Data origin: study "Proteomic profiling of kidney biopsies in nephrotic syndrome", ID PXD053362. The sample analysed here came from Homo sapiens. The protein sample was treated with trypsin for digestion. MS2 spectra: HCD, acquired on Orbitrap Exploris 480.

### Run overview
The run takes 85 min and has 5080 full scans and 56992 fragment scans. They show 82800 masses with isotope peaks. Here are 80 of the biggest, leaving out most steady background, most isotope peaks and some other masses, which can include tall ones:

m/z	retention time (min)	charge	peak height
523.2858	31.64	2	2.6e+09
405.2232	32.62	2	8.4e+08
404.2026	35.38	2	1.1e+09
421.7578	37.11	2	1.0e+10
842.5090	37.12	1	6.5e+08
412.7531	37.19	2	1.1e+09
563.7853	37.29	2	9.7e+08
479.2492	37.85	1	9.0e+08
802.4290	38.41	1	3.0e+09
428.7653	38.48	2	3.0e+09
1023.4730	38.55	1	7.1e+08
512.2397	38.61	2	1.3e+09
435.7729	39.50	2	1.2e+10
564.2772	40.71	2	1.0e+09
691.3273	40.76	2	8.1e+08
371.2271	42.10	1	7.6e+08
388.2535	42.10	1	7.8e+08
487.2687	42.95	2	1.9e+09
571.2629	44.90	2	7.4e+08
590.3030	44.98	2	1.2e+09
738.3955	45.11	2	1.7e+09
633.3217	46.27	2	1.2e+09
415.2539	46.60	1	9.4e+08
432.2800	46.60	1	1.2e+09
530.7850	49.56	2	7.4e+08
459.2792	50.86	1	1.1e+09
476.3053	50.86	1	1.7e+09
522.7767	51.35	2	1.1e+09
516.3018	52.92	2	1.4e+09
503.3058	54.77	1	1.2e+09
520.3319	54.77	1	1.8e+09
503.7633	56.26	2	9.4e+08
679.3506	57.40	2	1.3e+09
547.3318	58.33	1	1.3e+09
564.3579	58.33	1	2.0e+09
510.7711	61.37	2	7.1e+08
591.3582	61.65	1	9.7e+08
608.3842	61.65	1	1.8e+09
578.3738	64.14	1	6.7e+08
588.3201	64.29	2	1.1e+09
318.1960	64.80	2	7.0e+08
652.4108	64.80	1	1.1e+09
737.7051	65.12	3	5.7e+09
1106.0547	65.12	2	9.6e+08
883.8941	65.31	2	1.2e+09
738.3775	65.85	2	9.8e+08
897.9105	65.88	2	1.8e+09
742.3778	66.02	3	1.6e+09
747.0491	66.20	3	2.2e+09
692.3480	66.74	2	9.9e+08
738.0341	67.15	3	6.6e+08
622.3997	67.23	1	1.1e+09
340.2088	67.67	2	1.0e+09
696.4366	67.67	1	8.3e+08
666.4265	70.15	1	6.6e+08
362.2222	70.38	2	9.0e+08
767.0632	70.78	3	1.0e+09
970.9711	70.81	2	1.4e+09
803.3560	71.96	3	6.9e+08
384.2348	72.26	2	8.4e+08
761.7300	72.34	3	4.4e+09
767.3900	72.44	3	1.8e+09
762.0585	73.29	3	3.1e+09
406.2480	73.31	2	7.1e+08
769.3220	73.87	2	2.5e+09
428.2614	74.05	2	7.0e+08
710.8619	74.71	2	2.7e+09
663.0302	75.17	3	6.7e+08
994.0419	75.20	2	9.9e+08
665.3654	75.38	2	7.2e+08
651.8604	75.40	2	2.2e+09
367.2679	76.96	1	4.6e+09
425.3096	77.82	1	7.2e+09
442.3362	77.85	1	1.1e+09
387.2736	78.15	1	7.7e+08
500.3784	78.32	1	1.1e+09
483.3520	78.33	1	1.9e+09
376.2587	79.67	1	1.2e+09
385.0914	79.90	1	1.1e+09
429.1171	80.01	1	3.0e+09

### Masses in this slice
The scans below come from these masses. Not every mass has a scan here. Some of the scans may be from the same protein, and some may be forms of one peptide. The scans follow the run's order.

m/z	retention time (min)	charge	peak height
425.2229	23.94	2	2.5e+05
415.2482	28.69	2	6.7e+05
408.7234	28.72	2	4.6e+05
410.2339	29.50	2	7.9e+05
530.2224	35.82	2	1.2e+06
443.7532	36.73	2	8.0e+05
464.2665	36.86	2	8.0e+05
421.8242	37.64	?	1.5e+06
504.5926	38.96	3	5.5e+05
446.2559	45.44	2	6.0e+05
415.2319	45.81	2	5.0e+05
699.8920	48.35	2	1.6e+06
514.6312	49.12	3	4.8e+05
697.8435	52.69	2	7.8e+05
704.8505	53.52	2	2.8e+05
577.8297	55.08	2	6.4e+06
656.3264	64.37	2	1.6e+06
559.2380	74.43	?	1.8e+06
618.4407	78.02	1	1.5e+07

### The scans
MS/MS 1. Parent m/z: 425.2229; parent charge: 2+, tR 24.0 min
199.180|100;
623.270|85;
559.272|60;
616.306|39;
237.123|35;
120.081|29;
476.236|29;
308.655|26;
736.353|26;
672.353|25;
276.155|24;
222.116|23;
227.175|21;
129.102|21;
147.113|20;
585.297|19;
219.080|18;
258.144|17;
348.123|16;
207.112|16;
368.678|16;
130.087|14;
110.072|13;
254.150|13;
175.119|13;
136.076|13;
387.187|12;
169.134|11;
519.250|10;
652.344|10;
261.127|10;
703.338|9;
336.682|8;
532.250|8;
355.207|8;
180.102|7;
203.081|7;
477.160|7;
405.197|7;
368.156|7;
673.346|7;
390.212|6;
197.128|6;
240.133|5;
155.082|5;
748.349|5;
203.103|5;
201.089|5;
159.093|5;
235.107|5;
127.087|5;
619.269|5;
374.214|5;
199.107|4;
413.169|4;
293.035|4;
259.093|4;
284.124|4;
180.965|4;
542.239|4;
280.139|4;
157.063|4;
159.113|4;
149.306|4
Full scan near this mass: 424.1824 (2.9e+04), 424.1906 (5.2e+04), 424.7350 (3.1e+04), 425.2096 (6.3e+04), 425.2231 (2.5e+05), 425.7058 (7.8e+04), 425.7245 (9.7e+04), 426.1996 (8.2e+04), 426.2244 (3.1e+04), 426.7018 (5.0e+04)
Putative peptide: LIM[+15.9949]AEEK
Estimated confidence: confident, 98%
Source protein: Trifunctional enzyme subunit beta, mitochondrial (HADHB, P55084) (or a close relative)
Interpreted peaks: 147.11 -> y1; 276.16 -> y2; 405.20 -> y3; 476.24 -> y4; 623.27 -> y5; 736.35 -> y6; 368.68 -> y6^2; 227.18 -> b2; 374.21 -> b3; 703.34 -> b6; 129.10 -> y1-H2O; 130.09 -> y1-NH3; 258.14 -> y2-H2O; 387.19 -> y3-H2O; 559.27 -> y5-CH4SO; 672.35 -> y6-CH4SO; 336.68 -> y6-CH4SO^2; 199.18 -> a2; 348.12 -> M[+15.9949]AE internal

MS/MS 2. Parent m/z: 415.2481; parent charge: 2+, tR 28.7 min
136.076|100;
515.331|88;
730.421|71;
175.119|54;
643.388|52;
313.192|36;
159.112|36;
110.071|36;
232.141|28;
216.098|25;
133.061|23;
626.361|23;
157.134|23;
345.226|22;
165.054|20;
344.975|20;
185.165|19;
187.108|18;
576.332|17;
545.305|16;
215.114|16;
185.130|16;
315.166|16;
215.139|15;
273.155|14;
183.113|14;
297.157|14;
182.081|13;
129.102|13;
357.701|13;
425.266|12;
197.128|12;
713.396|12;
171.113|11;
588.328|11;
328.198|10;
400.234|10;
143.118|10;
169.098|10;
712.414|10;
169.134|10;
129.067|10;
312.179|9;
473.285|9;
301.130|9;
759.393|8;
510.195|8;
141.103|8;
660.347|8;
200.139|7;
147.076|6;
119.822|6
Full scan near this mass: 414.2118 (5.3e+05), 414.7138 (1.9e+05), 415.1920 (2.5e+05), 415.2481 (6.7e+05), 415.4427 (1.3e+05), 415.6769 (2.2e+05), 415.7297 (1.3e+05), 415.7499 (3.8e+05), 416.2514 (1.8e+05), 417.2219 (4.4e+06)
Putative peptide: VSQVAIGR
Estimated confidence: confident, 99%
Source protein: UDP-glucose 4-epimerase (GALE, Q14376)
Interpreted peaks: 175.12 -> y1; 232.14 -> y2; 345.23 -> y3; 515.33 -> y5; 643.39 -> y6; 730.42 -> y7; 187.11 -> b2; 315.17 -> b3; 215.11 -> y2-NH3; 328.20 -> y3-NH3; 626.36 -> y6-NH3; 712.41 -> y7-H2O; 713.40 -> y7-NH3; 169.10 -> b2-H2O; 297.16 -> b3-H2O; 159.11 -> a2; 143.12 -> VA-CO internal; 157.13 -> AI-CO internal; 171.11 -> VA internal; 185.13 -> AI internal; 216.10 -> SQ internal

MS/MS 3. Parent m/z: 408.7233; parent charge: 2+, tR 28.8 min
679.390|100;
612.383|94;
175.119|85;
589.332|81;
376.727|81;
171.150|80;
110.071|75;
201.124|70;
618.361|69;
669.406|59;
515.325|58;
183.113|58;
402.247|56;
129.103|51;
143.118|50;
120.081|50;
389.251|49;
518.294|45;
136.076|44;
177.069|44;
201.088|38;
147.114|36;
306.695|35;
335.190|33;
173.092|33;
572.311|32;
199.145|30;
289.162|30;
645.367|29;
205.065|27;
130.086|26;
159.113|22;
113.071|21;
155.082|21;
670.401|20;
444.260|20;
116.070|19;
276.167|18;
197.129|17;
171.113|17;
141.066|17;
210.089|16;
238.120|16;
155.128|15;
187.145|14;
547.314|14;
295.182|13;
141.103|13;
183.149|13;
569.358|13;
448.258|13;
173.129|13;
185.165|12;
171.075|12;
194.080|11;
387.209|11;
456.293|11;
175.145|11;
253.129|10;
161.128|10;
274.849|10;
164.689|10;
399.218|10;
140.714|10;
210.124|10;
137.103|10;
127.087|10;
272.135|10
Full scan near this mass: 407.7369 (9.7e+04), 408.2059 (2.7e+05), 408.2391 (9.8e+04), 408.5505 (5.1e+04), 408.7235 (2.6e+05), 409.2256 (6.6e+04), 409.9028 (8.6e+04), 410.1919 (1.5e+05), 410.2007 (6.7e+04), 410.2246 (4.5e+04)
Putative peptide: M[+15.9949]GPLINR
Estimated confidence: confident, 99%
Source protein: 4-trimethylaminobutyraldehyde dehydrogenase (ALDH9A1, P49189) (or a close relative)
Interpreted peaks: 175.12 -> y1; 289.16 -> y2; 402.25 -> y3; 515.33 -> y4; 612.38 -> y5; 306.70 -> y5^2; 669.41 -> y6; 205.07 -> b2; 272.14 -> y2-NH3; 141.07 -> b2-CH4SO; 238.12 -> b3-CH4SO; 177.07 -> a2; 376.73 -> prec-CH4SO^2

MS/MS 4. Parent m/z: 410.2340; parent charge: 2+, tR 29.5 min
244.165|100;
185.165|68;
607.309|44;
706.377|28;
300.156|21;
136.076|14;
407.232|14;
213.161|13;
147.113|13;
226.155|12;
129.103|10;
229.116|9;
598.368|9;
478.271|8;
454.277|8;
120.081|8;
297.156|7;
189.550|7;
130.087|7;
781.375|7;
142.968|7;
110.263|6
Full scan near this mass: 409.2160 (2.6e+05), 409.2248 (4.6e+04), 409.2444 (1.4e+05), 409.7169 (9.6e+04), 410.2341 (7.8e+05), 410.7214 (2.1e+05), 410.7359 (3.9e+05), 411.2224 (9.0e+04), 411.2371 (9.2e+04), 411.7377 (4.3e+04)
Putative peptide: IVEAYPK
Estimated confidence: confident, 99%
Source protein: Trifunctional enzyme subunit beta, mitochondrial (HADHB, P55084)
Interpreted peaks: 147.11 -> y1; 244.17 -> y2; 407.23 -> y3; 478.27 -> y4; 607.31 -> y5; 706.38 -> y6; 213.16 -> b2; 129.10 -> y1-H2O; 130.09 -> y1-NH3; 226.16 -> y2-H2O; 185.17 -> a2; 300.16 -> VEA internal; 136.08 -> Imm-Y

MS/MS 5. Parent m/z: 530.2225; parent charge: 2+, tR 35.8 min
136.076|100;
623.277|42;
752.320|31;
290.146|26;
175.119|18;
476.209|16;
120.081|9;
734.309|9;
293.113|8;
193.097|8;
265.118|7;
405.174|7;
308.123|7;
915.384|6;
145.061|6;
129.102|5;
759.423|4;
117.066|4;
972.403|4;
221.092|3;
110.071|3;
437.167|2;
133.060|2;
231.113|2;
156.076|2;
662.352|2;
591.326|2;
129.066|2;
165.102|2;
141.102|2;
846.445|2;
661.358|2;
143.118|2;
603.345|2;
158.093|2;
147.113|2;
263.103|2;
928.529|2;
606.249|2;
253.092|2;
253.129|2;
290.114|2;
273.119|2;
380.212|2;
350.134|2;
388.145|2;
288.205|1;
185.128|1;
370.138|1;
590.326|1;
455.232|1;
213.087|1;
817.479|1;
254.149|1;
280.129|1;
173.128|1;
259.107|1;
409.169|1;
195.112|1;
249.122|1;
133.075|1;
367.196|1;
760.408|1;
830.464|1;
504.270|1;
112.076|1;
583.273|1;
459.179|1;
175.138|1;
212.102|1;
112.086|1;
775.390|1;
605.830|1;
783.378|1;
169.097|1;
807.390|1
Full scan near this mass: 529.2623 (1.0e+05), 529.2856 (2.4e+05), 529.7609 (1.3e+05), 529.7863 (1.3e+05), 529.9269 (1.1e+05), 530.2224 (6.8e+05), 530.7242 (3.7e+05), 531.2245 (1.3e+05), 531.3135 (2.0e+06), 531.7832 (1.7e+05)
Putative peptide: SGYEFADDR
Estimated confidence: confident, 99%
Source protein: Nidogen-2 (NID2, Q14112)
Interpreted peaks: 175.12 -> y1; 290.15 -> y2; 405.17 -> y3; 476.21 -> y4; 623.28 -> y5; 752.32 -> y6; 915.38 -> y7; 972.40 -> y8; 145.06 -> b2; 308.12 -> b3; 437.17 -> b4; 158.09 -> y1-NH3; 273.12 -> y2-NH3; 388.15 -> y3-NH3; 459.18 -> y4-NH3; 606.25 -> y5-NH3; 734.31 -> y6-H2O; 290.11 -> b3-H2O; 117.07 -> a2; 280.13 -> a3; 409.17 -> a4; 193.10 -> GY-CO internal; 221.09 -> GY internal; 265.12 -> YE-CO internal; 293.11 -> YE internal; 350.13 -> GYE internal; 112.09 -> Imm-R-NH3; 120.08 -> Imm-F; 136.08 -> Imm-Y

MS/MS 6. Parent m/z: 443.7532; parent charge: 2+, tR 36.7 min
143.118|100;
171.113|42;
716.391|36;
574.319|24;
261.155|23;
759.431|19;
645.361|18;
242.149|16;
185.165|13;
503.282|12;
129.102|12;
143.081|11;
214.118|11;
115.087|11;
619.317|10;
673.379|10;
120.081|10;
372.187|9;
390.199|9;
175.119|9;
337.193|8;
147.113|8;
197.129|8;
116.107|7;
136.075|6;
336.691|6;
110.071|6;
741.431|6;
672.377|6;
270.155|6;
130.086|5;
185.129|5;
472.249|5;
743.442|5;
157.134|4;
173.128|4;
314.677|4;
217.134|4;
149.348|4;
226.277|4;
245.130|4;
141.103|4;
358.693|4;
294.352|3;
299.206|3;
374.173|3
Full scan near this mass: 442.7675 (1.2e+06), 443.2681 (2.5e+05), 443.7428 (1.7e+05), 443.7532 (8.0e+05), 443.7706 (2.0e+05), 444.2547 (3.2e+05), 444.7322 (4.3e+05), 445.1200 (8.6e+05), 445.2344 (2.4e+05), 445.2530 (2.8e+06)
Putative peptide: GLAAALENK
Estimated confidence: confident, 99%
Source protein: Glutathione hydrolase 1 proenzyme (GGT1, P19440)
Interpreted peaks: 147.11 -> y1; 261.16 -> y2; 390.20 -> y3; 503.28 -> y4; 574.32 -> y5; 645.36 -> y6; 716.39 -> y7; 171.11 -> b2; 242.15 -> b3; 129.10 -> y1-H2O; 130.09 -> y1-NH3; 372.19 -> y3-H2O; 143.12 -> a2; 115.09 -> AA-CO internal; 143.08 -> AA internal; 157.13 -> LA-CO internal; 185.13 -> LA internal; 214.12 -> AAA internal

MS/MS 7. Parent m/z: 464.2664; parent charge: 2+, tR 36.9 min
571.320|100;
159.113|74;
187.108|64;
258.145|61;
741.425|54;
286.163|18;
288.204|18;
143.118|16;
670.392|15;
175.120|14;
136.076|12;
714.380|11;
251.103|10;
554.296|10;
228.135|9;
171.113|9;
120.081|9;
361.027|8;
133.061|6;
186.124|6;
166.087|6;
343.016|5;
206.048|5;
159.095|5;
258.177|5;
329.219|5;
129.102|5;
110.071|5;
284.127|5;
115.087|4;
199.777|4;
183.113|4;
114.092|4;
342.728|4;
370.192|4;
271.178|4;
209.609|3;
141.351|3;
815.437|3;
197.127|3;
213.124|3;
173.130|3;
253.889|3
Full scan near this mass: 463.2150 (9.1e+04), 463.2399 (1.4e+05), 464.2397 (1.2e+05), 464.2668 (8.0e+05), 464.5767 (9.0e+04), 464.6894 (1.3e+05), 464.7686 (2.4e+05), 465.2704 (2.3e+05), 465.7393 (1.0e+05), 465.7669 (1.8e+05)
Putative peptide: SVAVPGEIR
Estimated confidence: confident, 99%
Source protein: Glutathione hydrolase 1 proenzyme (GGT1, P19440) (or a close relative)
Interpreted peaks: 175.12 -> y1; 288.20 -> y2; 571.32 -> y5; 286.16 -> y5^2; 670.39 -> y6; 741.43 -> y7; 187.11 -> b2; 258.15 -> b3; 271.18 -> y2-NH3; 554.30 -> y5-NH3; 159.11 -> a2; 143.12 -> VA-CO internal; 171.11 -> VA internal; 197.13 -> VP internal; 284.13 -> PGE internal

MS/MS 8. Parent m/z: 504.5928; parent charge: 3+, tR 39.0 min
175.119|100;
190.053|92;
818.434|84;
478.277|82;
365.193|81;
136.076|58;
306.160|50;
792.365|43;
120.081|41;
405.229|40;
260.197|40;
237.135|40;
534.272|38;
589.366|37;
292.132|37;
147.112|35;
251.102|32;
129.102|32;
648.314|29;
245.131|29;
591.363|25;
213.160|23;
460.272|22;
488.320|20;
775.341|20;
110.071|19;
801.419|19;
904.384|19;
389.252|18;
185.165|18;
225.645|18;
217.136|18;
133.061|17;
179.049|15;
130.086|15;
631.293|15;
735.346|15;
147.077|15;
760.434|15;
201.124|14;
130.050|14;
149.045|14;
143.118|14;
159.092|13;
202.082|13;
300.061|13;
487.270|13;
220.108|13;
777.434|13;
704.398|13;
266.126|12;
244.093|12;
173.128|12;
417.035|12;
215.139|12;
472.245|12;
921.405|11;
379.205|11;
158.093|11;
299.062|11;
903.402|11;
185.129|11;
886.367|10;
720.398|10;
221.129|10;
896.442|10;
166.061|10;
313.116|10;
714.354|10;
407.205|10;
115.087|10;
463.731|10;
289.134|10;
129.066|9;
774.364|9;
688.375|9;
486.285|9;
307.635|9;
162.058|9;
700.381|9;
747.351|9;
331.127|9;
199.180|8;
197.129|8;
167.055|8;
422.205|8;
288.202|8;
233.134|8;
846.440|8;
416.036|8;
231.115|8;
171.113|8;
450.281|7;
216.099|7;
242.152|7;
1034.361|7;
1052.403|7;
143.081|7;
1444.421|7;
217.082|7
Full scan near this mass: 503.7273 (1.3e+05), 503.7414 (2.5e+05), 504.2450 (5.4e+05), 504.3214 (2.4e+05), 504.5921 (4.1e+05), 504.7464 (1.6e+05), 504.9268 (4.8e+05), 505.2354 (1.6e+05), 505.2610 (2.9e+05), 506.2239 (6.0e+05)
Putative peptide: VHQILEGSNEVMR
Estimated confidence: confident, 99%
Source protein: Isobutyryl-CoA dehydrogenase, mitochondrial (ACAD8, Q9UKU7)
Interpreted peaks: 175.12 -> y1; 306.16 -> y2; 405.23 -> y3; 534.27 -> y4; 648.31 -> y5; 735.35 -> y6; 792.37 -> y7; 921.41 -> y8; 237.14 -> b2; 365.19 -> b3; 478.28 -> b4; 591.36 -> b5; 720.40 -> b6; 777.43 -> b7; 158.09 -> y1-NH3; 289.13 -> y2-NH3; 631.29 -> y5-NH3; 774.36 -> y7-H2O; 775.34 -> y7-NH3; 903.40 -> y8-H2O; 904.38 -> y8-NH3; 460.27 -> b4-H2O; 846.44 -> b8-H2O; 450.28 -> a4; 313.12 -> SNE-H2O internal; 331.13 -> SNE internal; 110.07 -> Imm-H

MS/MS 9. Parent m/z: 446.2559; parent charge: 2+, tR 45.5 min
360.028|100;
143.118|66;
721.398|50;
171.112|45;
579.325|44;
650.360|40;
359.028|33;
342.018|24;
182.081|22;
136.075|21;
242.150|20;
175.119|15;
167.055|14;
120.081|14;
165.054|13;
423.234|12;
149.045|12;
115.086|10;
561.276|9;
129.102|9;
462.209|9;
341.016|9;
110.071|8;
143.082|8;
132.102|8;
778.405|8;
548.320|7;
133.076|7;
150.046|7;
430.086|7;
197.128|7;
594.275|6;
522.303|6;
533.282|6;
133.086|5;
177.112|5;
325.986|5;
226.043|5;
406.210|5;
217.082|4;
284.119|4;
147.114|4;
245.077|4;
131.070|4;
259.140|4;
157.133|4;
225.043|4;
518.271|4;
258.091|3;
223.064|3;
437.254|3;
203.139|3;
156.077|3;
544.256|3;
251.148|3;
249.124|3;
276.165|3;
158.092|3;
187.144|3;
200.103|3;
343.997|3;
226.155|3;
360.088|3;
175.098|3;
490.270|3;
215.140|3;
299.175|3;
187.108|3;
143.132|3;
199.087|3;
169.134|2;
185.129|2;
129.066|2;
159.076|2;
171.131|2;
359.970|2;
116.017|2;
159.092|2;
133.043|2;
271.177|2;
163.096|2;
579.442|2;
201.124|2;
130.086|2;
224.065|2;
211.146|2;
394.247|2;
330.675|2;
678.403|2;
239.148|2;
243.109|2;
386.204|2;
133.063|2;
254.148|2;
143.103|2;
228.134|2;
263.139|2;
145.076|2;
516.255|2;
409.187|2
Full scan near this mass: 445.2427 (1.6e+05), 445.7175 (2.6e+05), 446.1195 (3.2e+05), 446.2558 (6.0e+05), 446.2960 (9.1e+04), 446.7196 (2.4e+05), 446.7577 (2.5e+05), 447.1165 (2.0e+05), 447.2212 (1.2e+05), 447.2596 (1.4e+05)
Putative peptide: GLAAGVFTR
Estimated confidence: confident, 99%
Source protein: 4-trimethylaminobutyraldehyde dehydrogenase (ALDH9A1, P49189)
Interpreted peaks: 175.12 -> y1; 276.17 -> y2; 423.23 -> y3; 522.30 -> y4; 579.33 -> y5; 650.36 -> y6; 721.40 -> y7; 171.11 -> b2; 242.15 -> b3; 158.09 -> y1-NH3; 259.14 -> y2-NH3; 406.21 -> y3-NH3; 143.12 -> a2; 437.25 -> prec-H2O^2; 200.10 -> AAG internal; 228.13 -> AGV internal; 120.08 -> Imm-F

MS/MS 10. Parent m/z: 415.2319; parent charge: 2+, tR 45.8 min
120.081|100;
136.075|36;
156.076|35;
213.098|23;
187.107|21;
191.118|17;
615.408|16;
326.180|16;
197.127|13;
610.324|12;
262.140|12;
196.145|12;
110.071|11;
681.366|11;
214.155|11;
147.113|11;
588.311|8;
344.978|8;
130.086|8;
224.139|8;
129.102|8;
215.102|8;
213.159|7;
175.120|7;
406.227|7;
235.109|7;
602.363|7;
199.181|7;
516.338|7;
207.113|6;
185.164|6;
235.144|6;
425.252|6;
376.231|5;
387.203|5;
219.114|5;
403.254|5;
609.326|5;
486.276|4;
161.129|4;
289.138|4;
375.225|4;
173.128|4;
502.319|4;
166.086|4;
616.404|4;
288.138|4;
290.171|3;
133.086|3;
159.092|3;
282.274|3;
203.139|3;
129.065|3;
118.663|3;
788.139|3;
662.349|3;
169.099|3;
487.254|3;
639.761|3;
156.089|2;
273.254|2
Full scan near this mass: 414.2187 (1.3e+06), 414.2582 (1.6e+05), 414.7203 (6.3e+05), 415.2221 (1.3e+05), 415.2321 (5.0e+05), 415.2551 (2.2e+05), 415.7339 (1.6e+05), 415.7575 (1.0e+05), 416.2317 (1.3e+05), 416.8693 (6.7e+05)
Putative peptide: QLYVLGH
Estimated confidence: confident, 99%
Source protein: Ubiquitin-like modifier-activating enzyme 1 (UBA1, P22314)
Interpreted peaks: 156.08 -> y1; 213.10 -> y2; 326.18 -> y3; 425.25 -> y4; 588.31 -> y5; 224.14 -> b2-H2O; 387.20 -> b3-H2O; 486.28 -> b4-H2O; 487.25 -> b4-NH3; 214.16 -> a2; 406.23 -> prec-H2O^2; 110.07 -> Imm-H; 136.08 -> Imm-Y

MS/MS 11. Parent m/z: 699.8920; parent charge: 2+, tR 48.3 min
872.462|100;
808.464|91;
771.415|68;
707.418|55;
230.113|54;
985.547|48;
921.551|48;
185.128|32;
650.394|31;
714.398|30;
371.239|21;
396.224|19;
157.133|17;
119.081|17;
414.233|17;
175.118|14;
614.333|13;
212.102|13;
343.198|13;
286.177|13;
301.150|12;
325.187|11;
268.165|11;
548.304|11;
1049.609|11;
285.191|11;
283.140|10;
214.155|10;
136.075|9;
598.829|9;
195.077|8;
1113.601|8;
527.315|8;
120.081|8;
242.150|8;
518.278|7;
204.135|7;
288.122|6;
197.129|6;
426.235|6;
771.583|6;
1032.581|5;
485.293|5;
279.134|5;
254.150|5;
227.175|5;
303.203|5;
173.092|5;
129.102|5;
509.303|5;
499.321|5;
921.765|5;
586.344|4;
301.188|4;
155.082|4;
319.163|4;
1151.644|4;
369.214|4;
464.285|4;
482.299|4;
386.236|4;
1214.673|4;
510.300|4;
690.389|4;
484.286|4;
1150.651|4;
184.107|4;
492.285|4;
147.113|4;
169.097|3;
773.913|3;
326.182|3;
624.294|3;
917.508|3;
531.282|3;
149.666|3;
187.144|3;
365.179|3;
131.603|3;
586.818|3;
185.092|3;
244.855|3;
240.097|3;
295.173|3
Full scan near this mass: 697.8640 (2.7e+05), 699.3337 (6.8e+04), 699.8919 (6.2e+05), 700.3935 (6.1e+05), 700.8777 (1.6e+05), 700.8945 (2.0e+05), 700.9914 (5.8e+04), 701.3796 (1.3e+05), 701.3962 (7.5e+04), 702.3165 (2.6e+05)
Putative peptide: LATQLTGPVM[+15.9949]PVR
Estimated confidence: confident, 99%
Source protein: Large ribosomal subunit protein eL13 (RPL13, P26373)
Interpreted peaks: 175.12 -> y1; 371.24 -> y3; 518.28 -> y4; 714.40 -> y6; 771.42 -> y7; 872.46 -> y8; 985.55 -> y9; 1113.60 -> y10; 185.13 -> b2; 286.18 -> b3; 414.23 -> b4; 527.32 -> b5; 650.39 -> y6-CH4SO; 707.42 -> y7-CH4SO; 808.46 -> y8-CH4SO; 921.55 -> y9-CH4SO; 1049.61 -> y10-CH4SO; 548.30 -> y10-H2O^2; 1150.65 -> y11-CH4SO; 598.83 -> y11-H2O^2; 268.17 -> b3-H2O; 396.22 -> b4-H2O; 509.30 -> b5-H2O; 157.13 -> a2; 386.24 -> a4; 499.32 -> a5; 155.08 -> GP internal; 173.09 -> AT internal; 197.13 -> PV internal; 212.10 -> TQ-H2O internal; 214.16 -> QL-CO internal; 230.11 -> TQ internal; 242.15 -> QL internal; 254.15 -> GPV internal; 283.14 -> ATQ-H2O internal; 301.15 -> ATQ internal; 325.19 -> TQL-H2O internal; 343.20 -> TQL internal; 369.21 -> LTGP internal; 1151.64 -> y11-CH4SO M+1

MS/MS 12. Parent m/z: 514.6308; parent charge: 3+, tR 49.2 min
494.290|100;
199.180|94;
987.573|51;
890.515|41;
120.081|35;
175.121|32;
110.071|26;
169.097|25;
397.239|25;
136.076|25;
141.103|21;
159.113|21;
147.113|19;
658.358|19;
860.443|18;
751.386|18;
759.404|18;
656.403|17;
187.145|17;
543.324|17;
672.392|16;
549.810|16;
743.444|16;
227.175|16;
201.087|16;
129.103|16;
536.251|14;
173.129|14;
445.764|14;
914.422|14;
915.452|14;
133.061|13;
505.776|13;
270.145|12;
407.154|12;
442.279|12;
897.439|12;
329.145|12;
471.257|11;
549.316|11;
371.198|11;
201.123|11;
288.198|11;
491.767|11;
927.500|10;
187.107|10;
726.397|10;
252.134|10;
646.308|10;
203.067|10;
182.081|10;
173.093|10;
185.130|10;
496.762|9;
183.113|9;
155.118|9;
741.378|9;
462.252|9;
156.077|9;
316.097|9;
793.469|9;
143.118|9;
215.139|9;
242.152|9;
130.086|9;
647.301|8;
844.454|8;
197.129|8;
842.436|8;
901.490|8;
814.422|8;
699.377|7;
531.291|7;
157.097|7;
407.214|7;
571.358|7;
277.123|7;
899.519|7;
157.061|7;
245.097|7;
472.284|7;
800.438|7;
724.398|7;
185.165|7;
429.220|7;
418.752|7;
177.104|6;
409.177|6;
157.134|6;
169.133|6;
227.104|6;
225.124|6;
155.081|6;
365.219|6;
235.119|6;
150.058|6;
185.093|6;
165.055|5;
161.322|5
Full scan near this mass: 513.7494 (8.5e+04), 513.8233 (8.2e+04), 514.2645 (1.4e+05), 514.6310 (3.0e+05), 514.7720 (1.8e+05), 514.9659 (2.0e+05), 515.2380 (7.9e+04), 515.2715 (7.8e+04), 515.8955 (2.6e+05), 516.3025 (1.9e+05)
Putative peptide: LIAEQPPHLTPGIR
Estimated confidence: confident, 99%
Source protein: Phosphoserine phosphatase (PSPH, P78330)
Interpreted peaks: 175.12 -> y1; 288.20 -> y2; 442.28 -> y4; 543.32 -> y5; 656.40 -> y6; 793.47 -> y7; 397.24 -> y7^2; 890.52 -> y8; 445.76 -> y8^2; 987.57 -> y9; 494.29 -> y9^2; 658.36 -> y12^2; 227.18 -> b2; 549.32 -> y10-H2O^2; 549.81 -> y10-NH3^2; 491.77 -> b9-NH3^2; 199.18 -> a2; 329.15 -> AEQ internal; 110.07 -> Imm-H

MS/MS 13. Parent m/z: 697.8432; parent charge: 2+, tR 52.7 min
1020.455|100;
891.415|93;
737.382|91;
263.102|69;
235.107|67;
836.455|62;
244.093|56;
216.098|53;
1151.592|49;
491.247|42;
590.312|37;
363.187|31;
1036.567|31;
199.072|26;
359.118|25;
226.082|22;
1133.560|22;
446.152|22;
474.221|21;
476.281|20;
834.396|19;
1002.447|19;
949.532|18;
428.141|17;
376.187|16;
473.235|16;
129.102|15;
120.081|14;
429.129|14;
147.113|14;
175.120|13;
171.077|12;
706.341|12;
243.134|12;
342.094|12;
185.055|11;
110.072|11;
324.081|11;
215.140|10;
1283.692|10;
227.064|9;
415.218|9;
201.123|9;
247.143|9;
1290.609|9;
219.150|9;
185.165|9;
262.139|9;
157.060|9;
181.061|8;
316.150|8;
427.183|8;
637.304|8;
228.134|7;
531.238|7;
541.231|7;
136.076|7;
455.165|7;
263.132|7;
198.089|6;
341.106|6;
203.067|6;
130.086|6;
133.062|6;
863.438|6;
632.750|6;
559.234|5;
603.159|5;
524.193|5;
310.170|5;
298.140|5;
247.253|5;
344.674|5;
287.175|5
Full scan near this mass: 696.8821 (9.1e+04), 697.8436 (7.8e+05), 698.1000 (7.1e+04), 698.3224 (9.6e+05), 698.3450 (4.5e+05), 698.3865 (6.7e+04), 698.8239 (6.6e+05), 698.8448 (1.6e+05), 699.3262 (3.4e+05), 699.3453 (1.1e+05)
Putative peptide: NEDSLVFVQTDK
Estimated confidence: confident, 99%
Source protein: Alpha-2-macroglobulin (A2M, P01023)
Interpreted peaks: 147.11 -> y1; 262.14 -> y2; 363.19 -> y3; 491.25 -> y4; 590.31 -> y5; 737.38 -> y6; 836.46 -> y7; 949.53 -> y8; 1036.57 -> y9; 1151.59 -> y10; 244.09 -> b2; 359.12 -> b3; 446.15 -> b4; 559.23 -> b5; 1133.56 -> b10; 129.10 -> y1-H2O; 130.09 -> y1-NH3; 473.24 -> y4-H2O; 474.22 -> y4-NH3; 226.08 -> b2-H2O; 227.06 -> b2-NH3; 341.11 -> b3-H2O; 342.09 -> b3-NH3; 428.14 -> b4-H2O; 429.13 -> b4-NH3; 541.23 -> b5-H2O; 216.10 -> a2; 531.24 -> a5; 185.06 -> DS-H2O internal; 201.12 -> SL internal; 203.07 -> DS internal; 219.15 -> VF-CO internal; 228.13 -> VQ internal; 247.14 -> VF internal; 298.14 -> DSL-H2O internal; 316.15 -> DSL internal; 415.22 -> DSLV internal; 120.08 -> Imm-F
Looks chimeric with: DFIEGGADDSITR (2+, m/z 698.32): 175.12 -> y1; 263.10 -> b2; 376.19 -> b3; 476.28 -> y4; 706.34 -> y6; 834.40 -> y8; 891.42 -> y9; 1020.46 -> y10

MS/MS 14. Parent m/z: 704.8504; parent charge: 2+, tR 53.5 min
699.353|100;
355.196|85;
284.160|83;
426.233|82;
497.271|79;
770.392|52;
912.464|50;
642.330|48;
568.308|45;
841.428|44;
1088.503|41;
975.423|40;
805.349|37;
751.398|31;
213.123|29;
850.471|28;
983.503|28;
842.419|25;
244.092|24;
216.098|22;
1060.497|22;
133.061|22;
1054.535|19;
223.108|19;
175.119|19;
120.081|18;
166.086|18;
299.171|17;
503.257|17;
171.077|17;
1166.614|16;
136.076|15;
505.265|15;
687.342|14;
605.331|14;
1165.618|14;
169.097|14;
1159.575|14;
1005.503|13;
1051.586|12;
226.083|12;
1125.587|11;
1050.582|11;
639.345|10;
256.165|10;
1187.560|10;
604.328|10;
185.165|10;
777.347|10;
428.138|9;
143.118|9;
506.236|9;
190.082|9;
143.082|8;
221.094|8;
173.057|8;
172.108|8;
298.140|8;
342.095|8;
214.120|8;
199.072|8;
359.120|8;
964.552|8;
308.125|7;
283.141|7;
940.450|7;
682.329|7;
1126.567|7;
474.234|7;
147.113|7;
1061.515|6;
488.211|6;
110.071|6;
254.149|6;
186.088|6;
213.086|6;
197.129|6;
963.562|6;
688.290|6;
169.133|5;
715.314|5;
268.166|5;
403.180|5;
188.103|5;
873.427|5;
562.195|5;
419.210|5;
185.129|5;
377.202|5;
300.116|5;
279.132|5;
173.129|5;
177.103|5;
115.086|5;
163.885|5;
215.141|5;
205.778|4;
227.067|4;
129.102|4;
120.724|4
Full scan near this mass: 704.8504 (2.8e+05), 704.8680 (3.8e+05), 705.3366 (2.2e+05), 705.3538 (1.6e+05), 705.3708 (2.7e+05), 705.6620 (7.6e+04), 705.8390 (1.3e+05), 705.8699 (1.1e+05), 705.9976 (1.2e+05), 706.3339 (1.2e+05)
Putative peptide: no reliable match

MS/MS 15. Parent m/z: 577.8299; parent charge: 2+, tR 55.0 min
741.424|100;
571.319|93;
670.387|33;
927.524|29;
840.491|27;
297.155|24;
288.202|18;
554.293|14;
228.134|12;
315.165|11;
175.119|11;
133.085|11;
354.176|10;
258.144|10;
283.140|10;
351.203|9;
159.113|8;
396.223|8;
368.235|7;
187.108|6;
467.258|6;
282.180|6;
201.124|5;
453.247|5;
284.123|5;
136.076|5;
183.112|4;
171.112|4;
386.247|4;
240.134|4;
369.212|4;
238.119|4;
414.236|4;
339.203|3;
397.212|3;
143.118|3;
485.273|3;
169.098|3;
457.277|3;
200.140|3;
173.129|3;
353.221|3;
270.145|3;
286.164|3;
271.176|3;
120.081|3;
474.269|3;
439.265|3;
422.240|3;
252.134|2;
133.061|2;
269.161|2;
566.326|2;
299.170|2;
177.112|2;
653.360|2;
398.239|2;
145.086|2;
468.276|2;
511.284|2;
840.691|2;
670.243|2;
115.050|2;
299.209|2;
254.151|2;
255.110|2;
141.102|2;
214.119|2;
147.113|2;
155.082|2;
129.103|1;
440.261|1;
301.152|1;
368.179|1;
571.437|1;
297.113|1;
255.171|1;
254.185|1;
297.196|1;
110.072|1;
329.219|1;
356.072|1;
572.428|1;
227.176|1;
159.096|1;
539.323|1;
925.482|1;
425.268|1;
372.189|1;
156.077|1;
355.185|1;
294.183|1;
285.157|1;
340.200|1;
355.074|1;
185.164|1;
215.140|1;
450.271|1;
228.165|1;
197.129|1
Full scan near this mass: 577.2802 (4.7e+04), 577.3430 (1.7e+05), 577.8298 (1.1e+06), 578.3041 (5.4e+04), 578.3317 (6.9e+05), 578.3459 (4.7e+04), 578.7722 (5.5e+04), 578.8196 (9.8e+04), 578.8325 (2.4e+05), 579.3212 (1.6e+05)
Against scan 7, this peptide measures about 227.13 Da heavier. The peaks in common include scan 7's y1, y2, y5, y6 and y7. Moved by the same mass: that scan's b2 to 414.24 (b5 here), b3 to 485.27 (b6 here).
Putative peptide: GGLSVAVPGEIR
Estimated confidence: confident, 99%
Source protein: Glutathione hydrolase 1 proenzyme (GGT1, P19440) (or a close relative)
Interpreted peaks: 175.12 -> y1; 288.20 -> y2; 474.27 -> y4; 571.32 -> y5; 670.39 -> y6; 741.42 -> y7; 840.49 -> y8; 927.52 -> y9; 115.05 -> b2; 228.13 -> b3; 315.17 -> b4; 414.24 -> b5; 485.27 -> b6; 271.18 -> y2-NH3; 554.29 -> y5-NH3; 653.36 -> y6-NH3; 297.16 -> b4-H2O; 396.22 -> b5-H2O; 467.26 -> b6-H2O; 566.33 -> b7-H2O; 200.14 -> a3; 457.28 -> a6; 143.12 -> GL-CO internal; 155.08 -> PG internal; 159.11 -> SV-CO internal; 169.10 -> SV-H2O internal; 171.11 -> GL internal; 173.13 -> LS-CO internal; 183.11 -> LS-H2O internal; 187.11 -> SV internal; 197.13 -> VP internal; 201.12 -> LS internal; 240.13 -> GLS-H2O internal; 254.15 -> VPG internal; 258.14 -> GLS internal; 284.12 -> PGE internal

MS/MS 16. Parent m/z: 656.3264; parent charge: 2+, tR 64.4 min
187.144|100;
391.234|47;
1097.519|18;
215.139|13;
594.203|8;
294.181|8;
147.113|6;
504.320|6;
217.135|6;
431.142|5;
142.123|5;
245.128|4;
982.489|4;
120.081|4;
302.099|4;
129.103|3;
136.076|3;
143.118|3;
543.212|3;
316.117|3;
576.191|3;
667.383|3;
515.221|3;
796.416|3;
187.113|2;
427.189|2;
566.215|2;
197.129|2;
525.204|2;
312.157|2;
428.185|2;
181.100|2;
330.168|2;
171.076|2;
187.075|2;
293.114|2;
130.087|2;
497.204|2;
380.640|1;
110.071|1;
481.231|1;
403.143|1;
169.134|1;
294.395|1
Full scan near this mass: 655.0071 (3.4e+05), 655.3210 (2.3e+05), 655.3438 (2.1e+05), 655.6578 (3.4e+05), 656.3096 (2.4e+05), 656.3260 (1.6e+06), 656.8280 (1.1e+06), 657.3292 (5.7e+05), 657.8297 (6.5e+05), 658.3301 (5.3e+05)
Putative peptide: TIDGEEYIPFK
Estimated confidence: confident, 99%
Source protein: Glutathione peroxidase 3 (GPX3, P22352)
Interpreted peaks: 147.11 -> y1; 294.18 -> y2; 391.23 -> y3; 504.32 -> y4; 667.38 -> y5; 982.49 -> y8; 1097.52 -> y9; 215.14 -> b2; 330.17 -> b3; 129.10 -> y1-H2O; 130.09 -> y1-NH3; 197.13 -> b2-H2O; 312.16 -> b3-H2O; 187.14 -> a2; 217.14 -> PF-CO internal; 245.13 -> PF internal; 293.11 -> EY internal; 302.10 -> DGE internal; 316.12 -> GEE internal; 431.14 -> DGEE internal; 120.08 -> Imm-F; 136.08 -> Imm-Y

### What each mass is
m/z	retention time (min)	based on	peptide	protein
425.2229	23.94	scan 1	LIM[+15.9949]AEEK	HADHB (or a close relative)
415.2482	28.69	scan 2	VSQVAIGR	GALE
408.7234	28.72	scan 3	M[+15.9949]GPLINR	ALDH9A1 (or a close relative)
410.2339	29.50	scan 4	IVEAYPK	HADHB
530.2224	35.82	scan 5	SGYEFADDR	NID2
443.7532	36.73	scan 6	GLAAALENK	GGT1
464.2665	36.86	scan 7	SVAVPGEIR	GGT1 (or a close relative)
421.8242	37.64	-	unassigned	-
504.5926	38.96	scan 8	VHQILEGSNEVMR	ACAD8
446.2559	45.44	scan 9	GLAAGVFTR	ALDH9A1
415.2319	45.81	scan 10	QLYVLGH	UBA1
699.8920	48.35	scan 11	LATQLTGPVM[+15.9949]PVR	RPL13
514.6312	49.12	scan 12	LIAEQPPHLTPGIR	PSPH
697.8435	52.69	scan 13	NEDSLVFVQTDK	A2M
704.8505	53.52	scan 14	unassigned	-
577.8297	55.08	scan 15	GGLSVAVPGEIR	GGT1 (or a close relative)
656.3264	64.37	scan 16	TIDGEEYIPFK	GPX3
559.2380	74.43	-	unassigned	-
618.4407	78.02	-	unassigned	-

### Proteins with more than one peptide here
- Scans 1 and 4: 2 peptides of Trifunctional enzyme subunit beta, mitochondrial (HADHB, P55084). These scans cover residues 319-325 and 468-474 of its 474 residues. 1 of the peptides could also come from a close relative.
- Scans 3 and 9: 2 peptides of 4-trimethylaminobutyraldehyde dehydrogenase (ALDH9A1, P49189). These scans cover residues 327-333 and 418-426 of its 494 residues. 1 of the peptides could also come from a close relative.
- Scans 6, 7 and 15: 3 peptides of Glutathione hydrolase 1 proenzyme (GGT1, P19440). These scans cover residues 128-139 and 173-181 of its 569 residues. 2 of the peptides could also come from a close relative.